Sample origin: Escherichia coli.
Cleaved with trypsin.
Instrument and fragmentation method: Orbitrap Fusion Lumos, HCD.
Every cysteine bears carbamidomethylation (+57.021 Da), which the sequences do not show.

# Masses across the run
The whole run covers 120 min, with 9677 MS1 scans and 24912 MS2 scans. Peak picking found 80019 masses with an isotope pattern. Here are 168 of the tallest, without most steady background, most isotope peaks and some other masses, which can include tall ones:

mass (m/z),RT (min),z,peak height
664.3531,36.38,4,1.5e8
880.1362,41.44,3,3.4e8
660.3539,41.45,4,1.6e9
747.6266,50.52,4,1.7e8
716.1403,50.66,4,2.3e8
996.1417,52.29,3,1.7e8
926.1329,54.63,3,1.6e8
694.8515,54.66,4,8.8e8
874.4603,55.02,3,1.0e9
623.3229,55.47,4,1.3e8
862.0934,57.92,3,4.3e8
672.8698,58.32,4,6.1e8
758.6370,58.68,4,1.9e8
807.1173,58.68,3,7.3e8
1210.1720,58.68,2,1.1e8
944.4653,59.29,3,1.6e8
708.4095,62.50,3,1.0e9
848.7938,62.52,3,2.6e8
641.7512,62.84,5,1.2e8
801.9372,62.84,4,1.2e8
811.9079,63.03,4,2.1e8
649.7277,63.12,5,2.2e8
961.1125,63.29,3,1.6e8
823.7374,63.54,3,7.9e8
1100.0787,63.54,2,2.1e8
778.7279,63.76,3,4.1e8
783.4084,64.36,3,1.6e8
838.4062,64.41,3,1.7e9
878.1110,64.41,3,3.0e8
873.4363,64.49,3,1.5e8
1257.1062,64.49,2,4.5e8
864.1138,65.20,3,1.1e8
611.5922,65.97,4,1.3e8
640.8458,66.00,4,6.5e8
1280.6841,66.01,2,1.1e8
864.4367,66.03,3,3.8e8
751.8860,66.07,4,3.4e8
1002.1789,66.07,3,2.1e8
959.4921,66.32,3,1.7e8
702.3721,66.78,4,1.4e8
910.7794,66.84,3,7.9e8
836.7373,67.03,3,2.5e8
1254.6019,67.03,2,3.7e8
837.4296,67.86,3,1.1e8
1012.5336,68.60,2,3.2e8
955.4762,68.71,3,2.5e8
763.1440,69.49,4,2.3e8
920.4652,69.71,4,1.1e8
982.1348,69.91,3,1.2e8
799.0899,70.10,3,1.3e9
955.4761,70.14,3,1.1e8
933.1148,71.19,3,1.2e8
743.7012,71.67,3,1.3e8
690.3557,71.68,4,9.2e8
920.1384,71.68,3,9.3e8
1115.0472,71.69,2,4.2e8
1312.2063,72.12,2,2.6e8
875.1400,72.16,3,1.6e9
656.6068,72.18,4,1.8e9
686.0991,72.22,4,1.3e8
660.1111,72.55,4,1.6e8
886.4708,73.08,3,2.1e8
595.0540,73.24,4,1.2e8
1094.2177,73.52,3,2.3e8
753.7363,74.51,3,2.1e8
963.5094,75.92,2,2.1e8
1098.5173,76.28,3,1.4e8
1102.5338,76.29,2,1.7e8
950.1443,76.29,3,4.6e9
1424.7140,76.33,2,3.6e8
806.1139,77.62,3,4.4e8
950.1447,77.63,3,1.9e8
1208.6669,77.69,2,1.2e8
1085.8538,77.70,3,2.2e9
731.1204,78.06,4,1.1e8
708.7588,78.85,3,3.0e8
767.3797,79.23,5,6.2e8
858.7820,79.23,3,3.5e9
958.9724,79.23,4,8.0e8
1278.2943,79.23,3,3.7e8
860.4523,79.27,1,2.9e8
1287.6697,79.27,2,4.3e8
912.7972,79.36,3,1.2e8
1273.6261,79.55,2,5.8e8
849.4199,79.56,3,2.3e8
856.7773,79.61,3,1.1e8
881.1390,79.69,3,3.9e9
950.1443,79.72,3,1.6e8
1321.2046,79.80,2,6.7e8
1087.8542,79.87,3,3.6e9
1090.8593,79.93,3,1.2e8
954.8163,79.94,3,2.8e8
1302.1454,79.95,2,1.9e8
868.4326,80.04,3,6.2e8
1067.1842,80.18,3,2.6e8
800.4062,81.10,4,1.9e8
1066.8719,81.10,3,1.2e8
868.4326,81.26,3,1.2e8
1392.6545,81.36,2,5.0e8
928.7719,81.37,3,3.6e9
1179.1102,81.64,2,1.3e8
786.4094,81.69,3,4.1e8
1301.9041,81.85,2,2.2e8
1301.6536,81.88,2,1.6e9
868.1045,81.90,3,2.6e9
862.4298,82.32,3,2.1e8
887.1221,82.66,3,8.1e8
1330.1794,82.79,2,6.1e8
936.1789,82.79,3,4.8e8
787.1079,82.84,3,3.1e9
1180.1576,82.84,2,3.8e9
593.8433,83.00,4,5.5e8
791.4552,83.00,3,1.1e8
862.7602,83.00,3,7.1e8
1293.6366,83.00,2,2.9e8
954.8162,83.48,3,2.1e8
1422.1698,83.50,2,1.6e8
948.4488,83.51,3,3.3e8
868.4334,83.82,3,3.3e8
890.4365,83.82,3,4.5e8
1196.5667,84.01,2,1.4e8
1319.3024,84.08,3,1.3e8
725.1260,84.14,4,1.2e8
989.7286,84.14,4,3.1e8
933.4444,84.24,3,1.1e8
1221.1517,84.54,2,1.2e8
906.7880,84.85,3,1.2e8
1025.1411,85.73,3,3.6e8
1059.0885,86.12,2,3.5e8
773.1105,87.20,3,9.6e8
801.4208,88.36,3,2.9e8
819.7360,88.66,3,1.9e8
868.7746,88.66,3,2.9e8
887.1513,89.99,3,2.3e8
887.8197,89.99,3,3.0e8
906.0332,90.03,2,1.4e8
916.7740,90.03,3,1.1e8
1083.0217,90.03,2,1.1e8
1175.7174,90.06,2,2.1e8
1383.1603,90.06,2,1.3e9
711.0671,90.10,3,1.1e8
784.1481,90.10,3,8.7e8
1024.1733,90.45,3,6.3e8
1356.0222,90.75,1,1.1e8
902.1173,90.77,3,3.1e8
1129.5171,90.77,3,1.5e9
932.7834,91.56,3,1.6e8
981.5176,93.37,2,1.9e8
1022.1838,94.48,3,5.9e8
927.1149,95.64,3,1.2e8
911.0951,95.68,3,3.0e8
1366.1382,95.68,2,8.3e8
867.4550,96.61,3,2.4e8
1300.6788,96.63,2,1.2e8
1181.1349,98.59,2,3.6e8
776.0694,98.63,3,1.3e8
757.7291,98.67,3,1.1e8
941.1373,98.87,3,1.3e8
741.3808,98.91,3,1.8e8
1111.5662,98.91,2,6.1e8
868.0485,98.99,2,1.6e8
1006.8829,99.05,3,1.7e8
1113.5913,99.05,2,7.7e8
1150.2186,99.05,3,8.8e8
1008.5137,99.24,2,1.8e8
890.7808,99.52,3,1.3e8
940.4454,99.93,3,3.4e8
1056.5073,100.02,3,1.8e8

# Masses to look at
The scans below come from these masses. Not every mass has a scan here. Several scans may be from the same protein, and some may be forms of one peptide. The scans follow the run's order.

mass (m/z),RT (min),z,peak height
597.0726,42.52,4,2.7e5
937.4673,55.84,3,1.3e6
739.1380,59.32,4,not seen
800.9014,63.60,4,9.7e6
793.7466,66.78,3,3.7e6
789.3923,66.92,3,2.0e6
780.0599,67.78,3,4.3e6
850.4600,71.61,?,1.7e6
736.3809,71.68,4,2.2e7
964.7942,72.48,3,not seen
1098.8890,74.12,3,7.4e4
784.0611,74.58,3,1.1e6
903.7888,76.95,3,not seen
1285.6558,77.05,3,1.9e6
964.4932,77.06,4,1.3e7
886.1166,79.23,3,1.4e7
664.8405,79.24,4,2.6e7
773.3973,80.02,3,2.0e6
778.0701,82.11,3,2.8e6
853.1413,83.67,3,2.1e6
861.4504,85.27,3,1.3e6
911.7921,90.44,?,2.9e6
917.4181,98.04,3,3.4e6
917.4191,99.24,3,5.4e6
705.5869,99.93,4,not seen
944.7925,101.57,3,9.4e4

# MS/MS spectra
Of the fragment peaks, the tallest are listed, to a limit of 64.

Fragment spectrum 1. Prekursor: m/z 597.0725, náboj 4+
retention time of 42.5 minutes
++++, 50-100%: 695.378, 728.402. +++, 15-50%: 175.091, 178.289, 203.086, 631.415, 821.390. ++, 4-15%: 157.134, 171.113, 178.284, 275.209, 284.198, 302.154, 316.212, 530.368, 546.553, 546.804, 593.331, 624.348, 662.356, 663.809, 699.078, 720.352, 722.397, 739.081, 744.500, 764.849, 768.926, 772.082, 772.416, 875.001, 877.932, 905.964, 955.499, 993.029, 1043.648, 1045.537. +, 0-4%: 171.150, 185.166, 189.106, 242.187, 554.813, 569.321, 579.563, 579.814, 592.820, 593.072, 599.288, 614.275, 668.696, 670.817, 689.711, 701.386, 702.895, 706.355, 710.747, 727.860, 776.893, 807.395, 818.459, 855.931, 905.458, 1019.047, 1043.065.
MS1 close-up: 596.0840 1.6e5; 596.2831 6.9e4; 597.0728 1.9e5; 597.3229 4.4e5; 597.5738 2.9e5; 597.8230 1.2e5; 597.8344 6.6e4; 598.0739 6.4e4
Fragment annotation:
y2 +KK: 275.209
y5 +GVV: 530.368
y6 +T: 631.415
y6²⁺: 316.212
y7 +I: 744.500
y10 +GEI: 1043.648
y17²⁺: 993.029
y17³⁺: 662.356
y18³⁺ +V: 695.378
y19³⁺ +V: 728.402
y19⁴⁺: 546.553
y20³⁺ +M: 772.082
b2 +AM: 203.086
b3 +V: 302.154
b13²⁺: 764.849
b14²⁺ +I: 821.390
b15²⁺ +I: 877.932
a2: 175.091
precursor-NH3⁴⁺: 592.820
y19⁴⁺ iso1: 546.804
precursor-NH3⁴⁺ iso1: 593.072
y20³⁺ iso1: 772.416
Peptide candidates:
#1 AMVVDQFREHEGEIITGVVKK (confident, 99%)

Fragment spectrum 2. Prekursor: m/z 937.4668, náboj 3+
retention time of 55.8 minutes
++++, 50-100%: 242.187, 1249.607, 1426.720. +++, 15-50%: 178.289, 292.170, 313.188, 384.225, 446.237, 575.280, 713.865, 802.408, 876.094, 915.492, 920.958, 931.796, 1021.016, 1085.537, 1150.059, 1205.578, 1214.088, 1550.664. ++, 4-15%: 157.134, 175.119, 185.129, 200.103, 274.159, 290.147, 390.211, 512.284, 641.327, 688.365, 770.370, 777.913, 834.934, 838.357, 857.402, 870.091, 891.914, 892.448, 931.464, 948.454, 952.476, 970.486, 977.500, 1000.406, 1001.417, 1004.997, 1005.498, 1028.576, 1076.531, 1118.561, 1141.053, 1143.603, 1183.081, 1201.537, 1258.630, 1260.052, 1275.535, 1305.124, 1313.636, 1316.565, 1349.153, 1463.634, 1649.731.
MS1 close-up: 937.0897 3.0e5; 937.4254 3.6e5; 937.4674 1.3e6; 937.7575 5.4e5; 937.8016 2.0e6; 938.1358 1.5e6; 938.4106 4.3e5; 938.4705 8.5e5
Fragment annotation:
y1 +R: 175.119
y2 +D: 290.147
y4 +GV: 446.237
y5 +E: 575.280
y6 +L: 688.365
y7 +N: 802.408
y8 +L: 915.492
y9 +L: 1028.576
y10 +D: 1143.603
y11 +D: 1258.630
y13 +PA: 1426.720
y13²⁺: 713.865
y14²⁺ +K: 777.913
y15²⁺ +N: 834.934
y16²⁺ +D: 892.448
y17²⁺ +G: 920.958
y18²⁺ +L: 977.500
y19²⁺ +S: 1021.016
y20²⁺ +E: 1085.537
y21²⁺ +E: 1150.059
y22²⁺ +Q: 1214.088
y23²⁺ +A: 1249.607
y24²⁺ +Q: 1313.636
y24³⁺: 876.094
y25²⁺ +A: 1349.153
b2 +IA: 185.129
b3 +Q: 313.188
b4 +A: 384.225
b5 +Q: 512.284
b6 +E: 641.327
b7 +E: 770.370
b8 +S: 857.402
b9 +L: 970.486
b17²⁺: 891.914
b18²⁺ +L: 948.454
b19²⁺ +L: 1004.997
b21²⁺ +NL: 1118.561
b22²⁺ +E: 1183.081
y20-H2O²⁺: 1076.531
y21-H2O²⁺: 1141.053
y22-NH3²⁺: 1205.578
y24-NH3²⁺: 1305.124
b9-H2O: 952.476
a2: 157.134
precursor-H2O³⁺: 931.464
precursor-NH3³⁺: 931.796
int(AQ): 200.103
b19²⁺ iso1: 1005.498
Peptide candidates:
#1 IAQAQEESLGDNKPADDLLNLEGVDR (confident, 99%)

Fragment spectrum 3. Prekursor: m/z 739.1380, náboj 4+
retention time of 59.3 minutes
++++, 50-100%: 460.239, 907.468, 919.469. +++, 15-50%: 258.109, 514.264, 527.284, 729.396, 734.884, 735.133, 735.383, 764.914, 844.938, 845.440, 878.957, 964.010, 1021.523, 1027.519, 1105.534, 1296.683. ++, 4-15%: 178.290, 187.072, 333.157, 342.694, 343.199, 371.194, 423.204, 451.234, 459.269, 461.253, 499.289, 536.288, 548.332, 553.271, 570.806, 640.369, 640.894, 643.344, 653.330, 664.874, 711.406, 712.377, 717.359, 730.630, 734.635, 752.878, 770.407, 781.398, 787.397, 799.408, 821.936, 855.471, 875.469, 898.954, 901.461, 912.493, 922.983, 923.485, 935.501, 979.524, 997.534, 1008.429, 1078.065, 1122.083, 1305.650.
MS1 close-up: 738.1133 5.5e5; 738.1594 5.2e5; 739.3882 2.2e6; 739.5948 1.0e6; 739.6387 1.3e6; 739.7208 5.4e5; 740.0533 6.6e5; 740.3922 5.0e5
Fragment annotation:
y11²⁺: 664.874
y12²⁺ +E: 729.396
y13²⁺ +A: 764.914
y14²⁺ +N: 821.936
y15²⁺ +N: 878.957
y16²⁺ +G: 907.468
y17²⁺ +L: 964.010
y18²⁺ +D: 1021.523
y19²⁺ +L: 1078.065
b6: 712.377
b7 +S: 799.408
b8 +L: 912.493
b9 +D: 1027.519
b9²⁺: 514.264
b10²⁺ +L: 570.806
y16-CH4SO²⁺: 875.469
y16-NH3²⁺: 898.954
b7-H2O: 781.398
precursor-H2O⁴⁺: 734.635
precursor-NH3⁴⁺: 734.884
precursor-NH3⁴⁺ iso1: 735.133
precursor-NH3⁴⁺ iso2: 735.383
Peptide candidates:
#1 VNRDNISLDLGNNAEAVILREDM[Oxidation]LPR (probable, 90%)
Probable second peptide in the scan: GEAIGVIAAQSIGEPGTQLTM[Oxidation]R, charge 3, m/z 739.05; its peaks: b2 187.072, b3 258.109, b4 371.194, y3 423.204, b6 527.284, y4 536.288, b7 640.369, b8 711.406, y8 919.469, b11 997.534, y10 1105.534, b14 1296.683, y12 1305.650

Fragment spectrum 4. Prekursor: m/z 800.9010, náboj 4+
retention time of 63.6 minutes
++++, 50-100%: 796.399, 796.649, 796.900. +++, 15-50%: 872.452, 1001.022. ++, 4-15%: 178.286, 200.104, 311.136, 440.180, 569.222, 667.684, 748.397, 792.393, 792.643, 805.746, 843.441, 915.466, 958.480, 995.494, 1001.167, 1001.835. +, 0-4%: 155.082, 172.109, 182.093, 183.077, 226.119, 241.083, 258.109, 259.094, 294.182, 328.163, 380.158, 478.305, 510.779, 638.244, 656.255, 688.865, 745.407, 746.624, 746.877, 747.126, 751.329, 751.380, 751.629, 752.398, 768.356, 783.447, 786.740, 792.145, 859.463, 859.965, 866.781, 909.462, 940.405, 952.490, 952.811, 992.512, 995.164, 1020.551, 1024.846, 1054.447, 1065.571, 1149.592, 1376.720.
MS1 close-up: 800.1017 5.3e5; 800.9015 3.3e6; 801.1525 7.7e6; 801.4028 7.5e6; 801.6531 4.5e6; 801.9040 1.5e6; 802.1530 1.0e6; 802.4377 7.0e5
Fragment annotation:
y2 +FK: 294.182
y4 +LA: 478.305
y9: 1020.551
y9²⁺: 510.779
y10 +E: 1149.592
y12 +NL: 1376.720
y12²⁺: 688.865
y13²⁺ +L: 745.407
y15²⁺ +DL: 859.463
y17²⁺ +AD: 952.490
y18²⁺ +P: 1001.022
y18³⁺: 667.684
y20³⁺ +NK: 748.397
y21³⁺ +D: 786.740
y22³⁺ +G: 805.746
y23³⁺ +L: 843.441
y24³⁺ +S: 872.452
y25³⁺ +E: 915.466
y26³⁺ +E: 958.480
y27³⁺ +Q: 1001.167
y28³⁺ +A: 1024.846
b2 +QA: 200.104
b3 +Q: 328.163
y18-NH3²⁺: 992.512
b2-H2O: 182.093
b2-NH3: 183.077
b3-NH3: 311.136
b4-NH3: 440.180
b5-NH3: 569.222
b6-NH3: 656.255
b7-H2O: 768.356
b9-H2O: 940.405
b10-H2O: 1054.447
a2: 172.109
precursor-H2O⁴⁺: 796.399
precursor-NH3⁴⁺: 796.649
int(EE-H2O): 241.083
int(QE): 258.109
int(EE): 259.094
precursor-NH3⁴⁺ iso1: 796.900
y15²⁺ iso1: 859.965
Peptide candidates:
#1 QAQEESLGDNKPADDLLNLEGVDRDLAFK (confident, 99%)

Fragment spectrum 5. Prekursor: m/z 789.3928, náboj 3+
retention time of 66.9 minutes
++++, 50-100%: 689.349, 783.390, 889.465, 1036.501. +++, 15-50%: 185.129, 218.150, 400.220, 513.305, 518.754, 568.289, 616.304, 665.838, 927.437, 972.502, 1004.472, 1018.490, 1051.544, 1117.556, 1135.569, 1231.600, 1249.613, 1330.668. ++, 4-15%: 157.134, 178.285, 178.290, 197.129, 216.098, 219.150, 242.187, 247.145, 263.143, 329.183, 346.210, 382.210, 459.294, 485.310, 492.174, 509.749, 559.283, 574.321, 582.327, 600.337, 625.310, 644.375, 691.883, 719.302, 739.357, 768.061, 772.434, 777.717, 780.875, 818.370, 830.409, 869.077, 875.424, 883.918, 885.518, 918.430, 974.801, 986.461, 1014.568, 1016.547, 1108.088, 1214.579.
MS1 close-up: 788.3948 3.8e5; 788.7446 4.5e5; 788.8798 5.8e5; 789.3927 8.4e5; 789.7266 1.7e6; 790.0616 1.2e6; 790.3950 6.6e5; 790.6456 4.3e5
Fragment annotation:
y2 +AK: 218.150
y3 +Q: 346.210
y4 +L: 459.294
y5 +D: 574.321
y6 +D: 689.349
y8 +TV: 889.465
y9 +M[Oxidation]: 1036.501
y9²⁺: 518.754
y10 +V: 1135.569
y10²⁺: 568.289
y11 +N: 1249.613
y11²⁺: 625.310
y15²⁺: 883.918
y16²⁺ +S: 927.437
b2 +LA: 185.129
b4 +SQ: 400.220
b5 +L: 513.305
b6 +S: 600.337
b8 +GW[Dioxidation]: 875.424
b9 +E: 1004.472
b10 +L: 1117.556
b11 +N: 1231.600
b12 +V: 1330.668
y3-NH3: 329.183
y9-CH4SO: 972.502
y9-H2O: 1018.490
y9-H2O²⁺: 509.749
y10-H2O²⁺: 559.283
y11-H2O²⁺: 616.304
y16-H2O²⁺: 918.430
b4-H2O: 382.210
b6-H2O: 582.327
b9-H2O: 986.461
b11-NH3: 1214.579
a2: 157.134
a5: 485.310
precursor-CH4SO³⁺: 768.061
precursor-H2O³⁺: 783.390
int(SQ): 216.098
int(SGW[Dioxidation]E): 492.174
Peptide candidates:
#1 LASQLSGW[Dioxidation]ELNVM[Oxidation]TVDDLQAK (likely, 75%)

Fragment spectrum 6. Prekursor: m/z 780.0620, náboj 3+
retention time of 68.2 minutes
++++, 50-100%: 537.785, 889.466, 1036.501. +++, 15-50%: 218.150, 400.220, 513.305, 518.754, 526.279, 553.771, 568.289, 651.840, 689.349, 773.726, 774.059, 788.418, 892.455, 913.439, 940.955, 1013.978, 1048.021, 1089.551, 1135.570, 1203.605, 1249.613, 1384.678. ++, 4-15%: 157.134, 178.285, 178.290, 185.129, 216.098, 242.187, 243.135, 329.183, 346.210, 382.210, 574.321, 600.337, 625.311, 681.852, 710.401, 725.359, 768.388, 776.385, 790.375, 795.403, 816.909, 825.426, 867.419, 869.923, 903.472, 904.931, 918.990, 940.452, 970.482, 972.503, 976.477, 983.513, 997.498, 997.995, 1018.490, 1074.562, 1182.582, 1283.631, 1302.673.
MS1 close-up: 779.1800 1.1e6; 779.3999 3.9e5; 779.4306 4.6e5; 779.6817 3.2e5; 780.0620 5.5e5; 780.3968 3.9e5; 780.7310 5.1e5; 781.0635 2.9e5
Fragment annotation:
y2 +AK: 218.150
y3 +Q: 346.210
y5 +DL: 574.321
y6 +D: 689.349
y7 +V: 788.418
y8 +T: 889.466
y9 +M[Oxidation]: 1036.501
y9²⁺: 518.754
y10 +V: 1135.570
y10²⁺: 568.289
y11 +N: 1249.613
y11²⁺: 625.311
y12²⁺ +L: 681.852
y15²⁺ +GW[Trp->Kynurenin]E: 869.923
y16²⁺ +S: 913.439
b2 +LA: 185.129
b4 +SQ: 400.220
b5 +L: 513.305
b6 +S: 600.337
b9 +GW[Trp->Kynurenin]E: 976.477
b11 +LN: 1203.605
b12 +V: 1302.673
y3-NH3: 329.183
y9-CH4SO: 972.503
y9-H2O: 1018.490
y16-NH3²⁺: 904.931
b4-H2O: 382.210
a2: 157.134
precursor-H2O³⁺: 774.059
int(SQ): 216.098
int(EL): 243.135
Peptide candidates:
#1 LASQLSGW[Trp->Kynurenin]ELNVM[Oxidation]TVDDLQAK (likely, 75%)

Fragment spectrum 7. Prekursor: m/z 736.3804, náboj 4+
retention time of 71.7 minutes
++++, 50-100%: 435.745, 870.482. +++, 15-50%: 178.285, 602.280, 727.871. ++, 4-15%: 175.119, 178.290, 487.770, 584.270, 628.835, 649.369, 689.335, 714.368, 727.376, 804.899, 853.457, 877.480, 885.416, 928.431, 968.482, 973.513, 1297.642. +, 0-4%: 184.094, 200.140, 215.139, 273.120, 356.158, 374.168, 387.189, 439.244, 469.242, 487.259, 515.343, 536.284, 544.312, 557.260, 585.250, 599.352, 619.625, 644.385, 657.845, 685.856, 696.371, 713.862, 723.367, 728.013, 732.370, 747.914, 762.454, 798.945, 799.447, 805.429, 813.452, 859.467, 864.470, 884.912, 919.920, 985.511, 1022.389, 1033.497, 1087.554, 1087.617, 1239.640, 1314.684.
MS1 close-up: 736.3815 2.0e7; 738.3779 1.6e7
Fragment annotation:
y7: 805.429
y9 +PA: 973.513
y9²⁺: 487.259
y10 +N: 1087.554
y12 +NI: 1314.684
y12²⁺: 657.845
y13²⁺ +M: 723.367
y14²⁺ +Y: 804.899
y15²⁺ +C: 884.912
y16²⁺ +S: 928.431
y18²⁺ +PL: 1033.497
y18³⁺: 689.335
b5: 536.284
b6 +I: 649.369
b7 +L: 762.454
b8 +D: 877.480
b8²⁺: 439.244
b9²⁺ +P: 487.770
b10 +L: 1087.617
b10²⁺: 544.312
y16-NH3²⁺: 919.920
b8-H2O: 859.467
y15²⁺ iso1: 885.416
Peptide candidates:
#1 GHLVEILDPLSCYMNINPAASSIHYK (probable, 90%)

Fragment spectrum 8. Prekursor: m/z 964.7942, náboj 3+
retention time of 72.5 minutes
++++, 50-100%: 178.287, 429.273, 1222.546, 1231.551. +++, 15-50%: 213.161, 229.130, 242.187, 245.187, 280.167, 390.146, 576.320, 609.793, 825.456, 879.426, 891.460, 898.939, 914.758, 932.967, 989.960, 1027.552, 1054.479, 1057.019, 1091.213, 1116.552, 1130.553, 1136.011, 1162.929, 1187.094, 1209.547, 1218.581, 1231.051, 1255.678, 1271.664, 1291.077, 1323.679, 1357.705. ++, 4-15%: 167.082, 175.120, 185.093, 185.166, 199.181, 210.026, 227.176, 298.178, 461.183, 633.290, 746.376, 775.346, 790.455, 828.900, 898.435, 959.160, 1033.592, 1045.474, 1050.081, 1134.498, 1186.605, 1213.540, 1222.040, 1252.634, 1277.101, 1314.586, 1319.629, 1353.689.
Fragment annotation:
y1 +R: 175.120
y15²⁺: 828.900
y16²⁺ +T: 879.426
y20²⁺: 1057.019
y21²⁺ +F: 1130.553
y22²⁺ +L: 1187.094
b6: 633.290
b12-H2O: 1218.581
Peptide candidates:
#1 DGEAFLFGANITPM[Oxidation]AVASTHVVCDPTR (possible, 60%)

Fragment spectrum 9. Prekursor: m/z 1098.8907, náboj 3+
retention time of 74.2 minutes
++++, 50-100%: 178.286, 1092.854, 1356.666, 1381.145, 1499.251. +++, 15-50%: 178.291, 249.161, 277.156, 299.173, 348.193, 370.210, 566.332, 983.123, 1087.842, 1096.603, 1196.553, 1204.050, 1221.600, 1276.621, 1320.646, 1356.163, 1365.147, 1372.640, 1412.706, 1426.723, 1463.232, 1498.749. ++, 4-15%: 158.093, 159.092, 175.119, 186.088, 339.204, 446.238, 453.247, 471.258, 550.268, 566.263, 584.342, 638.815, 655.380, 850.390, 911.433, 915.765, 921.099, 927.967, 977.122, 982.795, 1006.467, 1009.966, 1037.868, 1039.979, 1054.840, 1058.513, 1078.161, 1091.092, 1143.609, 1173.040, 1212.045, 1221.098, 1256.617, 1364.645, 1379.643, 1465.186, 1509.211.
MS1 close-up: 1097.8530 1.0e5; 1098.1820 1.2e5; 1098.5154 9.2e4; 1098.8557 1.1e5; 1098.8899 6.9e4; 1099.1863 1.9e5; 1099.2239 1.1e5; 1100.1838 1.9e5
Fragment annotation: none
Peptide candidates: no peptide assigned

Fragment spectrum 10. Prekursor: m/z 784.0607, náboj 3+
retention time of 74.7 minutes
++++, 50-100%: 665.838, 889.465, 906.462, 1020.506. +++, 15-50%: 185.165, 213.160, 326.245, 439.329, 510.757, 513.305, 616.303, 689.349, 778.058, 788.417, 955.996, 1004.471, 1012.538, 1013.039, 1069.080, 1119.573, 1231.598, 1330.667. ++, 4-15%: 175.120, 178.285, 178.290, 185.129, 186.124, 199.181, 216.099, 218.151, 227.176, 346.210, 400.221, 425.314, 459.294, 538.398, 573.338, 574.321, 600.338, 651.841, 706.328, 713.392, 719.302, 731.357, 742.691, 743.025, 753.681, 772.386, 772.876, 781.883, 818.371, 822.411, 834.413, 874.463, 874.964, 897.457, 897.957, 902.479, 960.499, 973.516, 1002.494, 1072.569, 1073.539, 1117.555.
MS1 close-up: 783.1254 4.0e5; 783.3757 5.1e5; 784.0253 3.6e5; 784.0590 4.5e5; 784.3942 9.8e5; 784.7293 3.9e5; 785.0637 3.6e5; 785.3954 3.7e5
Fragment annotation:
y2 +AK: 218.151
y3 +Q: 346.210
y4 +L: 459.294
y5 +D: 574.321
y6 +D: 689.349
y7 +V: 788.417
y8 +T: 889.465
y9 +M: 1020.506
y9²⁺: 510.757
y10 +V: 1119.573
b2 +LA: 185.129
b4 +SQ: 400.221
b5 +L: 513.305
b6 +S: 600.338
b9 +GW[Dioxidation]E: 1004.471
b10 +L: 1117.555
b11 +N: 1231.598
b12 +V: 1330.667
y9-H2O: 1002.494
precursor-H2O³⁺: 778.058
int(SQ): 216.099
Peptide candidates:
#1 LASQLSGW[Dioxidation]ELNVMTVDDLQAK (probable, 85%)

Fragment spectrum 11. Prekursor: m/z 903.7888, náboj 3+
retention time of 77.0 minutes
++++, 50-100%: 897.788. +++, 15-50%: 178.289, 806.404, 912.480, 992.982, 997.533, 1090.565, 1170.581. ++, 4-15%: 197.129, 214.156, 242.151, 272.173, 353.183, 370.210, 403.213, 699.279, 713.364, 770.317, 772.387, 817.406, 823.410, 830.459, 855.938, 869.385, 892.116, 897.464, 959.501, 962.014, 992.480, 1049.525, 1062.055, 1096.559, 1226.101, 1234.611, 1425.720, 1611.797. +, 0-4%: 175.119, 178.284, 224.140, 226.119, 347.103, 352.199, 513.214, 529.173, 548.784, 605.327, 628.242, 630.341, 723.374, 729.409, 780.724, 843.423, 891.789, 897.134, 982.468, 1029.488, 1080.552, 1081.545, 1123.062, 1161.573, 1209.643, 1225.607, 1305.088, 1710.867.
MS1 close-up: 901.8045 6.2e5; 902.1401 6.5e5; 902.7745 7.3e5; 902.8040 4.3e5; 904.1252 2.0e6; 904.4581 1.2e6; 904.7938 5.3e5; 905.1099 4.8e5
Fragment annotation:
y1 +R: 175.119
y2 +P: 272.173
y3 +M: 403.213
y5 +NI: 630.341
y6 +V: 729.409
y7 +T: 830.459
y8 +E: 959.501
y9 +H: 1096.559
y9²⁺: 548.784
y10 +L: 1209.643
y10²⁺: 605.327
y12 +SE: 1425.720
y12²⁺: 713.364
y13 +W: 1611.797
y13²⁺: 806.404
y14 +V: 1710.867
y14²⁺: 855.938
y15²⁺ +L: 912.480
y16²⁺ +V: 962.014
y17²⁺ +A: 997.533
y18²⁺ +E: 1062.055
y19²⁺ +G: 1090.565
y20²⁺ +C: 1170.581
y20³⁺: 780.724
y21²⁺ +Q: 1234.611
y21³⁺: 823.410
b2 +QL: 242.151
b3 +Q: 370.210
y20-H2O²⁺: 1161.573
y21-H2O²⁺: 1225.607
y21-NH3²⁺: 1226.101
b2-H2O: 224.140
b3-H2O: 352.199
b3-NH3: 353.183
b4-NH3: 513.214
b6-NH3: 699.279
b7-NH3: 770.317
b8-NH3: 869.385
b9-NH3: 982.468
b10-H2O: 1080.552
b10-NH3: 1081.545
a2: 214.156
precursor-H2O³⁺: 897.788
int(CGE): 347.103
Peptide candidates:
#1 QLQCGEAVLVWSELHETVNIMPR (confident, 99%)

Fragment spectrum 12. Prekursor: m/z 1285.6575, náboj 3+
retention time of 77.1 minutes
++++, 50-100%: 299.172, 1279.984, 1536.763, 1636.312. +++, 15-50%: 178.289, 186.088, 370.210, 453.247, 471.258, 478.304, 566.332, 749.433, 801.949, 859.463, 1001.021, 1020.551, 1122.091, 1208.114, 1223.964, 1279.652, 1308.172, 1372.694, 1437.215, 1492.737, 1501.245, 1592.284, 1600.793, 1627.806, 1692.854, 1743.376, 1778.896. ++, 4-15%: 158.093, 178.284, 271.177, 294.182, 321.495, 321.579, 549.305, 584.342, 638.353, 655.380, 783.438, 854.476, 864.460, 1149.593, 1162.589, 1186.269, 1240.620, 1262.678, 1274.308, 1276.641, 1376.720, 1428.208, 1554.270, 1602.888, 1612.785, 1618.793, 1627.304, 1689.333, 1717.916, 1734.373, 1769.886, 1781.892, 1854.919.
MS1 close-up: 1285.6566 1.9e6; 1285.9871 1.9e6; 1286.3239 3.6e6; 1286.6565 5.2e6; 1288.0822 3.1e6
Compared with scan 4, the neutral mass is about 654.38 Da heavier. Recurring here: scan 4's y2, y4, y9, y10, y12, y15²⁺ and y18²⁺. Shifted by that mass: that scan's b2 to 854.476 (b9 here).
Fragment annotation:
y2 +FK: 294.182
y4 +LA: 478.304
y6 +RD: 749.433
y7 +D: 864.460
y9 +GV: 1020.551
y10 +E: 1149.593
y11 +L: 1262.678
y12 +N: 1376.720
y14 +LL: 1602.888
y14²⁺: 801.949
y15 +D: 1717.916
y15²⁺: 859.463
y18²⁺ +PAD: 1001.021
y20²⁺ +NK: 1122.091
y22²⁺ +GD: 1208.114
y24²⁺ +SL: 1308.172
y25²⁺ +E: 1372.694
y26²⁺ +E: 1437.215
y27²⁺ +Q: 1501.245
y28²⁺ +A: 1536.763
y29²⁺ +Q: 1600.793
y30²⁺ +A: 1636.312
y31²⁺ +I: 1692.854
y32²⁺ +T: 1743.376
y33²⁺ +A: 1778.896
y33³⁺: 1186.269
y34³⁺ +L: 1223.964
b2 +NA: 186.088
b3 +L: 299.172
b4 +A: 370.210
b5 +T: 471.258
b6 +I: 584.342
b7 +A: 655.380
b8 +Q: 783.438
b9 +A: 854.476
b12 +QEE: 1240.620
b16: 1612.785
b18 +NK: 1854.919
b32²⁺: 1689.333
y26-H2O²⁺: 1428.208
y27-NH3²⁺: 1492.737
y29-NH3²⁺: 1592.284
y30-H2O²⁺: 1627.304
y30-NH3²⁺: 1627.806
y32-H2O²⁺: 1734.373
y33-H2O²⁺: 1769.886
b5-H2O: 453.247
b6-H2O: 566.332
b7-NH3: 638.353
a2: 158.093
a3: 271.177
precursor-H2O³⁺: 1279.652
precursor-NH3³⁺: 1279.984
Peptide candidates:
#1 NALATIAQAQEESLGDNKPADDLLNLEGVDRDLAFK (confident, 99%)

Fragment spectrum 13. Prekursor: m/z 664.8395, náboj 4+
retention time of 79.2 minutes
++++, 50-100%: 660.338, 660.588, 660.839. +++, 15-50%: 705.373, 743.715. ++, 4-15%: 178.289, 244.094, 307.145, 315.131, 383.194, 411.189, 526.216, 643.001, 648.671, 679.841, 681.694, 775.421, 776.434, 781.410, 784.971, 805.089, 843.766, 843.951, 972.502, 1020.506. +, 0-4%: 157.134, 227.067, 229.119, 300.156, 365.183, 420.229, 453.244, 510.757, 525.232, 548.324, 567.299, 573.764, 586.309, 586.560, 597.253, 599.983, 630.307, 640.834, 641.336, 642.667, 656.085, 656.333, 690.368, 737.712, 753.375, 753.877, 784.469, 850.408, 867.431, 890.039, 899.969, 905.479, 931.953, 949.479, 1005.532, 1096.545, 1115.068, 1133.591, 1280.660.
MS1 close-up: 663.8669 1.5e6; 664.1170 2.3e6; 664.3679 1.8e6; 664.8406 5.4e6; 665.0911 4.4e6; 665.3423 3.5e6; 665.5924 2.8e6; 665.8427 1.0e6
Fragment annotation:
y2 +CK: 307.145
y3 +I: 420.229
y4 +K: 548.324
y6 +ID: 776.434
y7 +E: 905.479
y7²⁺: 453.244
y8 +D: 1020.506
y8²⁺: 510.757
y9 +I: 1133.591
y9²⁺: 567.299
y10 +F: 1280.660
y10²⁺: 640.834
y11²⁺ +V: 690.368
y13²⁺ +GI: 775.421
y14²⁺ +H: 843.951
y16²⁺ +EQ: 972.502
y16³⁺: 648.671
y17³⁺ +V: 681.694
y18³⁺ +A: 705.373
y19²⁺ +D: 1115.068
y19³⁺: 743.715
y20³⁺ +I: 781.410
y20⁴⁺: 586.309
y21³⁺ +A: 805.089
b2 +QD: 244.094
b3 +A: 315.131
b2-NH3: 227.067
b4-NH3: 411.189
b5-H2O: 525.232
b5-NH3: 526.216
b6-NH3: 597.253
b11-H2O²⁺: 573.764
b12-H2O²⁺: 630.307
b13-H2O²⁺: 679.841
b14-H2O²⁺: 753.375
b16-H2O²⁺: 867.431
b17-H2O²⁺: 931.953
precursor-H2O⁴⁺: 660.338
precursor-NH3⁴⁺: 660.588
int(ID): 229.119
int(DAI): 300.156
y20⁴⁺ iso1: 586.560
y10²⁺ iso1: 641.336
precursor-NH3⁴⁺ iso1: 660.839
b14-H2O²⁺ iso1: 753.877
Peptide candidates:
#1 QDAIDAVEQHGIVFIDEIDKICK (confident, 99%)

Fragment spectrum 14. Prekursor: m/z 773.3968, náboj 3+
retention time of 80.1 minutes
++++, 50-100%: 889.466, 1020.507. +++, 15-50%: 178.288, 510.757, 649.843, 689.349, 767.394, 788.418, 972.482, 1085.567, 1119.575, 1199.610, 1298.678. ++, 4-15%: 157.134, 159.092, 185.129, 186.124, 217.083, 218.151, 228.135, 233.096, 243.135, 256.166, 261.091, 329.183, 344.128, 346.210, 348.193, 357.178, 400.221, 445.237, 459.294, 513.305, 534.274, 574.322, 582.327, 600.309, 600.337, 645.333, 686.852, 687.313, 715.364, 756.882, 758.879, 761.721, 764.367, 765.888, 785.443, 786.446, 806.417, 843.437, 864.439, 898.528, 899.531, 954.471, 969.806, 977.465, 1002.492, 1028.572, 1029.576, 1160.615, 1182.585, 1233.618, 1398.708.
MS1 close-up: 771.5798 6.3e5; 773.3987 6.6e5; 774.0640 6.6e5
Against scan 10, the neutral mass is about 31.99 Da lighter. The peaks in common include scan 10's y4, y5, y6, y7, y8, y9, y9²⁺ and y10. Shifted by that mass: that scan's b9 to 972.482, b10 to 1085.567, b11 to 1199.610, b12 to 1298.678.
Fragment annotation:
y2 +AK: 218.151
y3 +Q: 346.210
y4 +L: 459.294
y5 +D: 574.322
y6 +D: 689.349
y7 +V: 788.418
y8 +T: 889.466
y8²⁺: 445.237
y9 +M: 1020.507
y9²⁺: 510.757
y10 +V: 1119.575
y11 +N: 1233.618
b2 +LA: 185.129
b4 +SQ: 400.221
b5 +L: 513.305
b6 +S: 600.337
b8 +GW: 843.437
b9 +E: 972.482
b10 +L: 1085.567
b11 +N: 1199.610
b12 +V: 1298.678
y3-NH3: 329.183
y9-H2O: 1002.492
b6-H2O: 582.327
b9-H2O: 954.471
b11-NH3: 1182.585
a2: 157.134
precursor-H2O³⁺: 767.394
int(LN): 228.135
int(MT): 233.096
int(EL): 243.135
int(ELN): 357.178
Imm-W: 159.092
Peptide candidates:
#1 LASQLSGWELNVMTVDDLQAK (confident, 99%)

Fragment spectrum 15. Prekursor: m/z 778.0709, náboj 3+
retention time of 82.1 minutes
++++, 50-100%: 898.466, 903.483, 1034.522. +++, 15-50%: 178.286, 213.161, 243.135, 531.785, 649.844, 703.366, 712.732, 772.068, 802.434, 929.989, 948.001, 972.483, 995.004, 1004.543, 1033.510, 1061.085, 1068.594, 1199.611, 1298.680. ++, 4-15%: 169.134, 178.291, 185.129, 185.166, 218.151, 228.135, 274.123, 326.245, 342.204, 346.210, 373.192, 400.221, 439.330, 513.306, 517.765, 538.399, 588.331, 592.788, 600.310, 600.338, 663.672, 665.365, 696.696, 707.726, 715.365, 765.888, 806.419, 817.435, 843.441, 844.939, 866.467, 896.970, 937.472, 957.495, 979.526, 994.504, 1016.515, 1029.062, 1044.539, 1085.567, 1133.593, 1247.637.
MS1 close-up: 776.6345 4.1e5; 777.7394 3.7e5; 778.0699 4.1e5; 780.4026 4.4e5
Fragment annotation: none
Peptide candidates: no reliable match

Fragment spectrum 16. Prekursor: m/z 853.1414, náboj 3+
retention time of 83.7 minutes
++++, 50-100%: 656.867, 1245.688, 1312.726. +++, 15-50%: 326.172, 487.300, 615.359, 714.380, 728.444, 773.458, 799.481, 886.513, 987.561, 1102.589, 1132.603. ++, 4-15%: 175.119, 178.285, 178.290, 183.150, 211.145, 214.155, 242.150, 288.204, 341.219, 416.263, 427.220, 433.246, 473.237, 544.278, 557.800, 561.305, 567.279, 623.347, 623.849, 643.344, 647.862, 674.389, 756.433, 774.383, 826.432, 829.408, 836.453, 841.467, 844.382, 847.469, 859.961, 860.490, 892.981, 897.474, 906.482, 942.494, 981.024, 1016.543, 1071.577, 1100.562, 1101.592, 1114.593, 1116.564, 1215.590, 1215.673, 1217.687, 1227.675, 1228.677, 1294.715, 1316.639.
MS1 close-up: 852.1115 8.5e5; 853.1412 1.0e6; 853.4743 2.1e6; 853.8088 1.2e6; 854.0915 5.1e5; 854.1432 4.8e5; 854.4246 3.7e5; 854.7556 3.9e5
Fragment annotation:
y1 +R: 175.119
y2 +L: 288.204
y3 +Q: 416.263
y4 +A: 487.300
y5 +Q: 615.359
y6 +L: 728.444
y7 +A: 799.481
y8 +S: 886.513
y9 +T: 987.561
y10 +D: 1102.589
y11 +L: 1215.673
y12 +P: 1312.726
y12²⁺: 656.867
y17²⁺: 892.981
b2 +QL: 242.150
b3 +V: 341.219
b5 +GY: 561.305
b6 +L: 674.389
b7 +V: 773.458
b8 +S: 860.490
b11 +QSG: 1132.603
b12 +L: 1245.688
y12-H2O: 1294.715
y12-H2O²⁺: 647.862
y20-H2O²⁺: 1071.577
b5-NH3: 544.278
b7-NH3: 756.433
b11-H2O: 1114.593
b12-H2O: 1227.675
a2: 214.155
a12: 1217.687
precursor-NH3³⁺: 847.469
int(LP-CO): 183.150
int(LP): 211.145
int(PLD): 326.172
int(PLDT): 427.220
int(LVGY): 433.246
b12-H2O iso1: 1228.677
Peptide candidates:
#1 QLVGYLVSQSGLPLDTSALQAQLR (confident, 99%)

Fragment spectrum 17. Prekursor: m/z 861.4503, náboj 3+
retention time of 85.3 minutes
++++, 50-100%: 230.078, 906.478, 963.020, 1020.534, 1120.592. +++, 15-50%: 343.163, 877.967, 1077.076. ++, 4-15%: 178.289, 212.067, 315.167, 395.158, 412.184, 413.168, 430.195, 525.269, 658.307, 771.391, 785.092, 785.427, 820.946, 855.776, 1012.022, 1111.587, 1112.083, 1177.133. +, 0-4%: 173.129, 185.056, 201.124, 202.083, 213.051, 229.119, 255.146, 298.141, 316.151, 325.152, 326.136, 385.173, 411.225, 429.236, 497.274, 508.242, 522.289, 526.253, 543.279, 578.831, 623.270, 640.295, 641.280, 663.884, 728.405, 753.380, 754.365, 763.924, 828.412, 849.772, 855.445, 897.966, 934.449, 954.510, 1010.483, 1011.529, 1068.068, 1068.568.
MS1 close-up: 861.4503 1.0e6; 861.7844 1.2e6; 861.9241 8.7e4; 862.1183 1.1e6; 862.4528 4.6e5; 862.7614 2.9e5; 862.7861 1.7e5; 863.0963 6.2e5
Fragment annotation: none
Peptide candidates: unknown

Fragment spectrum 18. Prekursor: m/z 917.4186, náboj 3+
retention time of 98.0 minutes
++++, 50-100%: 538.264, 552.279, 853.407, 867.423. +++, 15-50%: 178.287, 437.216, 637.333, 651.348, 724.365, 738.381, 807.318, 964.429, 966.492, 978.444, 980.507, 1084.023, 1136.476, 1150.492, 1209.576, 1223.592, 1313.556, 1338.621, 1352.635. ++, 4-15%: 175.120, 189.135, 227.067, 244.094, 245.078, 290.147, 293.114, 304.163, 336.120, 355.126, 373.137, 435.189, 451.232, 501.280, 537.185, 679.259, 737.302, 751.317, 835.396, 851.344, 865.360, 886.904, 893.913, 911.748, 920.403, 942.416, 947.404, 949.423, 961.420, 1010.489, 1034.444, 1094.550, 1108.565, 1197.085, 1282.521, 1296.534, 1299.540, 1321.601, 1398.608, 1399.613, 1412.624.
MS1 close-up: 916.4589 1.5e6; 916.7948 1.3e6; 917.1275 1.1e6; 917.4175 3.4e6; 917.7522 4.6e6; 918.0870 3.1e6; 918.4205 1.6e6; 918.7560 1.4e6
Fragment annotation: none
Peptide candidates: unidentified

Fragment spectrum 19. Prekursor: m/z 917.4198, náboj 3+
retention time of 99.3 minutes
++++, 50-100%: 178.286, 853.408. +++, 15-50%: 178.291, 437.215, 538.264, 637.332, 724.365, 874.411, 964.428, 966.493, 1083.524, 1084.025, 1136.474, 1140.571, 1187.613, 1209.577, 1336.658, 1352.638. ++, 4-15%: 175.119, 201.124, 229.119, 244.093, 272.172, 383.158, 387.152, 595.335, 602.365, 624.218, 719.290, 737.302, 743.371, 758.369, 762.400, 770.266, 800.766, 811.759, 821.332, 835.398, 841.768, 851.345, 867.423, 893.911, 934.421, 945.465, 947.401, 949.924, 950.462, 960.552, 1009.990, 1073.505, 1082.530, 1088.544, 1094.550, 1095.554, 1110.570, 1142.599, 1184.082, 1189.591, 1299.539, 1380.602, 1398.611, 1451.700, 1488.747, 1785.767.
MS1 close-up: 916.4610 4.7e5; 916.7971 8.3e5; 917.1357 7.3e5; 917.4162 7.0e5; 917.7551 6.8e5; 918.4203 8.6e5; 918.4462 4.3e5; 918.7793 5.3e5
Fragment annotation:
y1 +R: 175.119
y3 +FD: 437.215
y4 +T: 538.264
y5 +V: 637.332
y6 +S: 724.365
y7 +E: 853.408
y8 +I: 966.493
y9 +Q: 1094.550
y10 +D: 1209.577
y11 +E[Methyl]: 1352.638
y12 +V: 1451.700
y15²⁺ +GDY: 893.911
y16²⁺ +L: 950.462
b5: 624.218
b6 +L: 737.302
b7 +N: 851.345
b8 +L: 964.428
b10 +GD: 1136.474
b11 +Y: 1299.539
b12 +V: 1398.611
y7-H2O: 835.398
b6-H2O: 719.290
b8-NH3: 947.401
b12-H2O: 1380.602
int(SL): 201.124
int(DQ): 244.093
int(E[Methyl]DQ): 387.152
y9 iso1: 1095.554
Peptide candidates:
#1 YEDESLNLGDYVE[Methyl]DQIESVTFDR (probable, 90%)

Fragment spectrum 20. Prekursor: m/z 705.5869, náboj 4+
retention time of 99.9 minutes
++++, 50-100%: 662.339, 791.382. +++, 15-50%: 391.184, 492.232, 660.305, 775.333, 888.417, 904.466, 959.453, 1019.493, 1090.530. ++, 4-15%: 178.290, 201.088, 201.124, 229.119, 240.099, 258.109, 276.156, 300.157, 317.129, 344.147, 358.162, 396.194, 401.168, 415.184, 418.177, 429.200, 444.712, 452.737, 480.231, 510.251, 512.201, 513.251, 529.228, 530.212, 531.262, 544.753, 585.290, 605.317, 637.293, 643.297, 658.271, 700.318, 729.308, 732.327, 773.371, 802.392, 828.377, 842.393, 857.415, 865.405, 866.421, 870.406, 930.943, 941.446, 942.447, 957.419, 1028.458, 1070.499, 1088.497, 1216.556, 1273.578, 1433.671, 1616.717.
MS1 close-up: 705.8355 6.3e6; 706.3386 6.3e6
Fragment annotation:
y2 +EK: 276.156
y3 +D: 391.184
y4 +T: 492.232
y5 +L: 605.317
y6 +G: 662.339
y7 +E: 791.382
y7²⁺: 396.194
y8 +I: 904.466
y8²⁺: 452.737
y9 +D: 1019.493
y9²⁺: 510.251
y10 +A: 1090.530
y13 +DDL: 1433.671
y15²⁺ +GI: 802.392
y16²⁺ +Q: 866.421
y17²⁺ +E: 930.943
b3 +GVC: 317.129
b4 +T: 418.177
b5 +L: 531.262
b6 +E: 660.305
b7 +D: 775.333
b8 +L: 888.417
b9 +A: 959.453
b10 +E: 1088.497
b11 +Q: 1216.556
b12 +G: 1273.578
b15 +IDD: 1616.717
y7-H2O: 773.371
y16-H2O²⁺: 857.415
b5-H2O: 513.251
b8-H2O: 870.406
b9-H2O: 941.446
int(AE): 201.088
int(DL-CO): 201.124
int(DL): 229.119
int(EQ-H2O): 240.099
int(EQ): 258.109
int(DLA): 300.157
int(IDD): 344.147
int(LED): 358.162
int(GIDD): 401.168
int(DDLA): 415.184
int(EDLA): 429.200
b9-H2O iso1: 942.447
Peptide candidates:
#1 GVCTLEDLAEQGIDDLADIEGLTDEK (confident, 99%)

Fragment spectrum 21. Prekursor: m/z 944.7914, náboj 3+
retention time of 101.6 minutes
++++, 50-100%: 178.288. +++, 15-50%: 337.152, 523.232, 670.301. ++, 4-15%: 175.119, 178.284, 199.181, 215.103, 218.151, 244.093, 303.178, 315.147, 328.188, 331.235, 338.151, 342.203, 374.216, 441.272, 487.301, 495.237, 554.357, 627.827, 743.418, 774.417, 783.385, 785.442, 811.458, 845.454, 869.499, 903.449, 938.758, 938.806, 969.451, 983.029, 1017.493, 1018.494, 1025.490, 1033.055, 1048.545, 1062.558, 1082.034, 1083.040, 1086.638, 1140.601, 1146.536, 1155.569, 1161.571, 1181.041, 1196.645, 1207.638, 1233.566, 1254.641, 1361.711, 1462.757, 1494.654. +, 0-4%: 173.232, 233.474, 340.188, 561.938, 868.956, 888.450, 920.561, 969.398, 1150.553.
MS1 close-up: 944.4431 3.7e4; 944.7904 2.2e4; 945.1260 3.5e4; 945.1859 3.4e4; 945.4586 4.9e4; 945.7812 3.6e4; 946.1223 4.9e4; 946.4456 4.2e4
Fragment annotation:
y1 +R: 175.119
y2 +Q: 303.178
y3 +A: 374.216
y4 +L: 487.301
y6 +QQ: 743.418
y7 +C: 903.449
y8 +N: 1017.493
y9 +E: 1146.536
y10 +S: 1233.566
y12 +CT: 1494.654
y17²⁺: 1025.490
y18²⁺ +I: 1082.034
y19²⁺ +F: 1155.569
b3 +[Gln->pyro-Glu]-QPQ: 337.152
b4 +W: 523.232
b5 +F: 670.301
b6 +I: 783.385
a4: 495.237
int(ILD): 342.203
int(PQWFIL): 785.442
y8 iso1: 1018.494
Peptide candidates:
#1 [Gln->pyro-Glu]-QPQWFILDLLTCTSENCQQLAQR (confident, 99%)

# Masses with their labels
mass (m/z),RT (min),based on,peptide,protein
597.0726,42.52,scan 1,AMVVDQFREHEGEIITGVVKK,nusA
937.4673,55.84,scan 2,IAQAQEESLGDNKPADDLLNLEGVDR,nusA
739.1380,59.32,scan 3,VNRDNISLDLGNNAEAVILREDM[Oxidation]LPR,nusA
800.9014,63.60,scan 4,QAQEESLGDNKPADDLLNLEGVDRDLAFK,nusA
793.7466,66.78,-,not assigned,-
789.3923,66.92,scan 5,LASQLSGW[Dioxidation]ELNVM[Oxidation]TVDDLQAK (uncertain),"nusA, if the peptide is right"
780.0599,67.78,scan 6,LASQLSGW[Trp->Kynurenin]ELNVM[Oxidation]TVDDLQAK (uncertain),"nusA, if the peptide is right"
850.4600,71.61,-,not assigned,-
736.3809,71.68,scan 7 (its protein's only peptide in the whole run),GHLVEILDPLSCYMNINPAASSIHYK,rimK (rests on one peptide)
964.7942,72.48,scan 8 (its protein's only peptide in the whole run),DGEAFLFGANITPM[Oxidation]AVASTHVVCDPTR (uncertain),"smpB, if the peptide is right (rests on one peptide)"
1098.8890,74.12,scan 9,not assigned,-
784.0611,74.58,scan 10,LASQLSGW[Dioxidation]ELNVMTVDDLQAK,nusA
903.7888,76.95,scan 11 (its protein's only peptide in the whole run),QLQCGEAVLVWSELHETVNIMPR,yheU (rests on one peptide)
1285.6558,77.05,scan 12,NALATIAQAQEESLGDNKPADDLLNLEGVDRDLAFK,nusA
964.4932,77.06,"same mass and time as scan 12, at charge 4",NALATIAQAQEESLGDNKPADDLLNLEGVDRDLAFK,nusA
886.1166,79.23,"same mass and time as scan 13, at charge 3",QDAIDAVEQHGIVFIDEIDKICK,hslU
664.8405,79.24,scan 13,QDAIDAVEQHGIVFIDEIDKICK,hslU
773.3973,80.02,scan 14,LASQLSGWELNVMTVDDLQAK,nusA
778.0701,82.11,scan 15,not assigned,-
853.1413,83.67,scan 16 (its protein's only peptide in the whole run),QLVGYLVSQSGLPLDTSALQAQLR,entF (rests on one peptide)
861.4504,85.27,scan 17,not assigned,-
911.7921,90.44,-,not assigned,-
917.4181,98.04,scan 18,not assigned,-
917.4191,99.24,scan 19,YEDESLNLGDYVE[Methyl]DQIESVTFDR,nusA
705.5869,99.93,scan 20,GVCTLEDLAEQGIDDLADIEGLTDEK,nusA
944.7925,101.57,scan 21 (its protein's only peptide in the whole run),[Gln->pyro-Glu]-QPQWFILDLLTCTSENCQQLAQR,yciK (rests on one peptide)

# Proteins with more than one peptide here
- Scans 1, 2, 3, 4, 10, 12, 14, 19 and 20: 8 peptides of Transcription termination/antitermination protein NusA (nusA, P0AFF8). These scans cover residues 82-104, 124-170, 327-347, 412-447 and 452-477 of its 495 residues. Scans 5 and 6 may belong here too.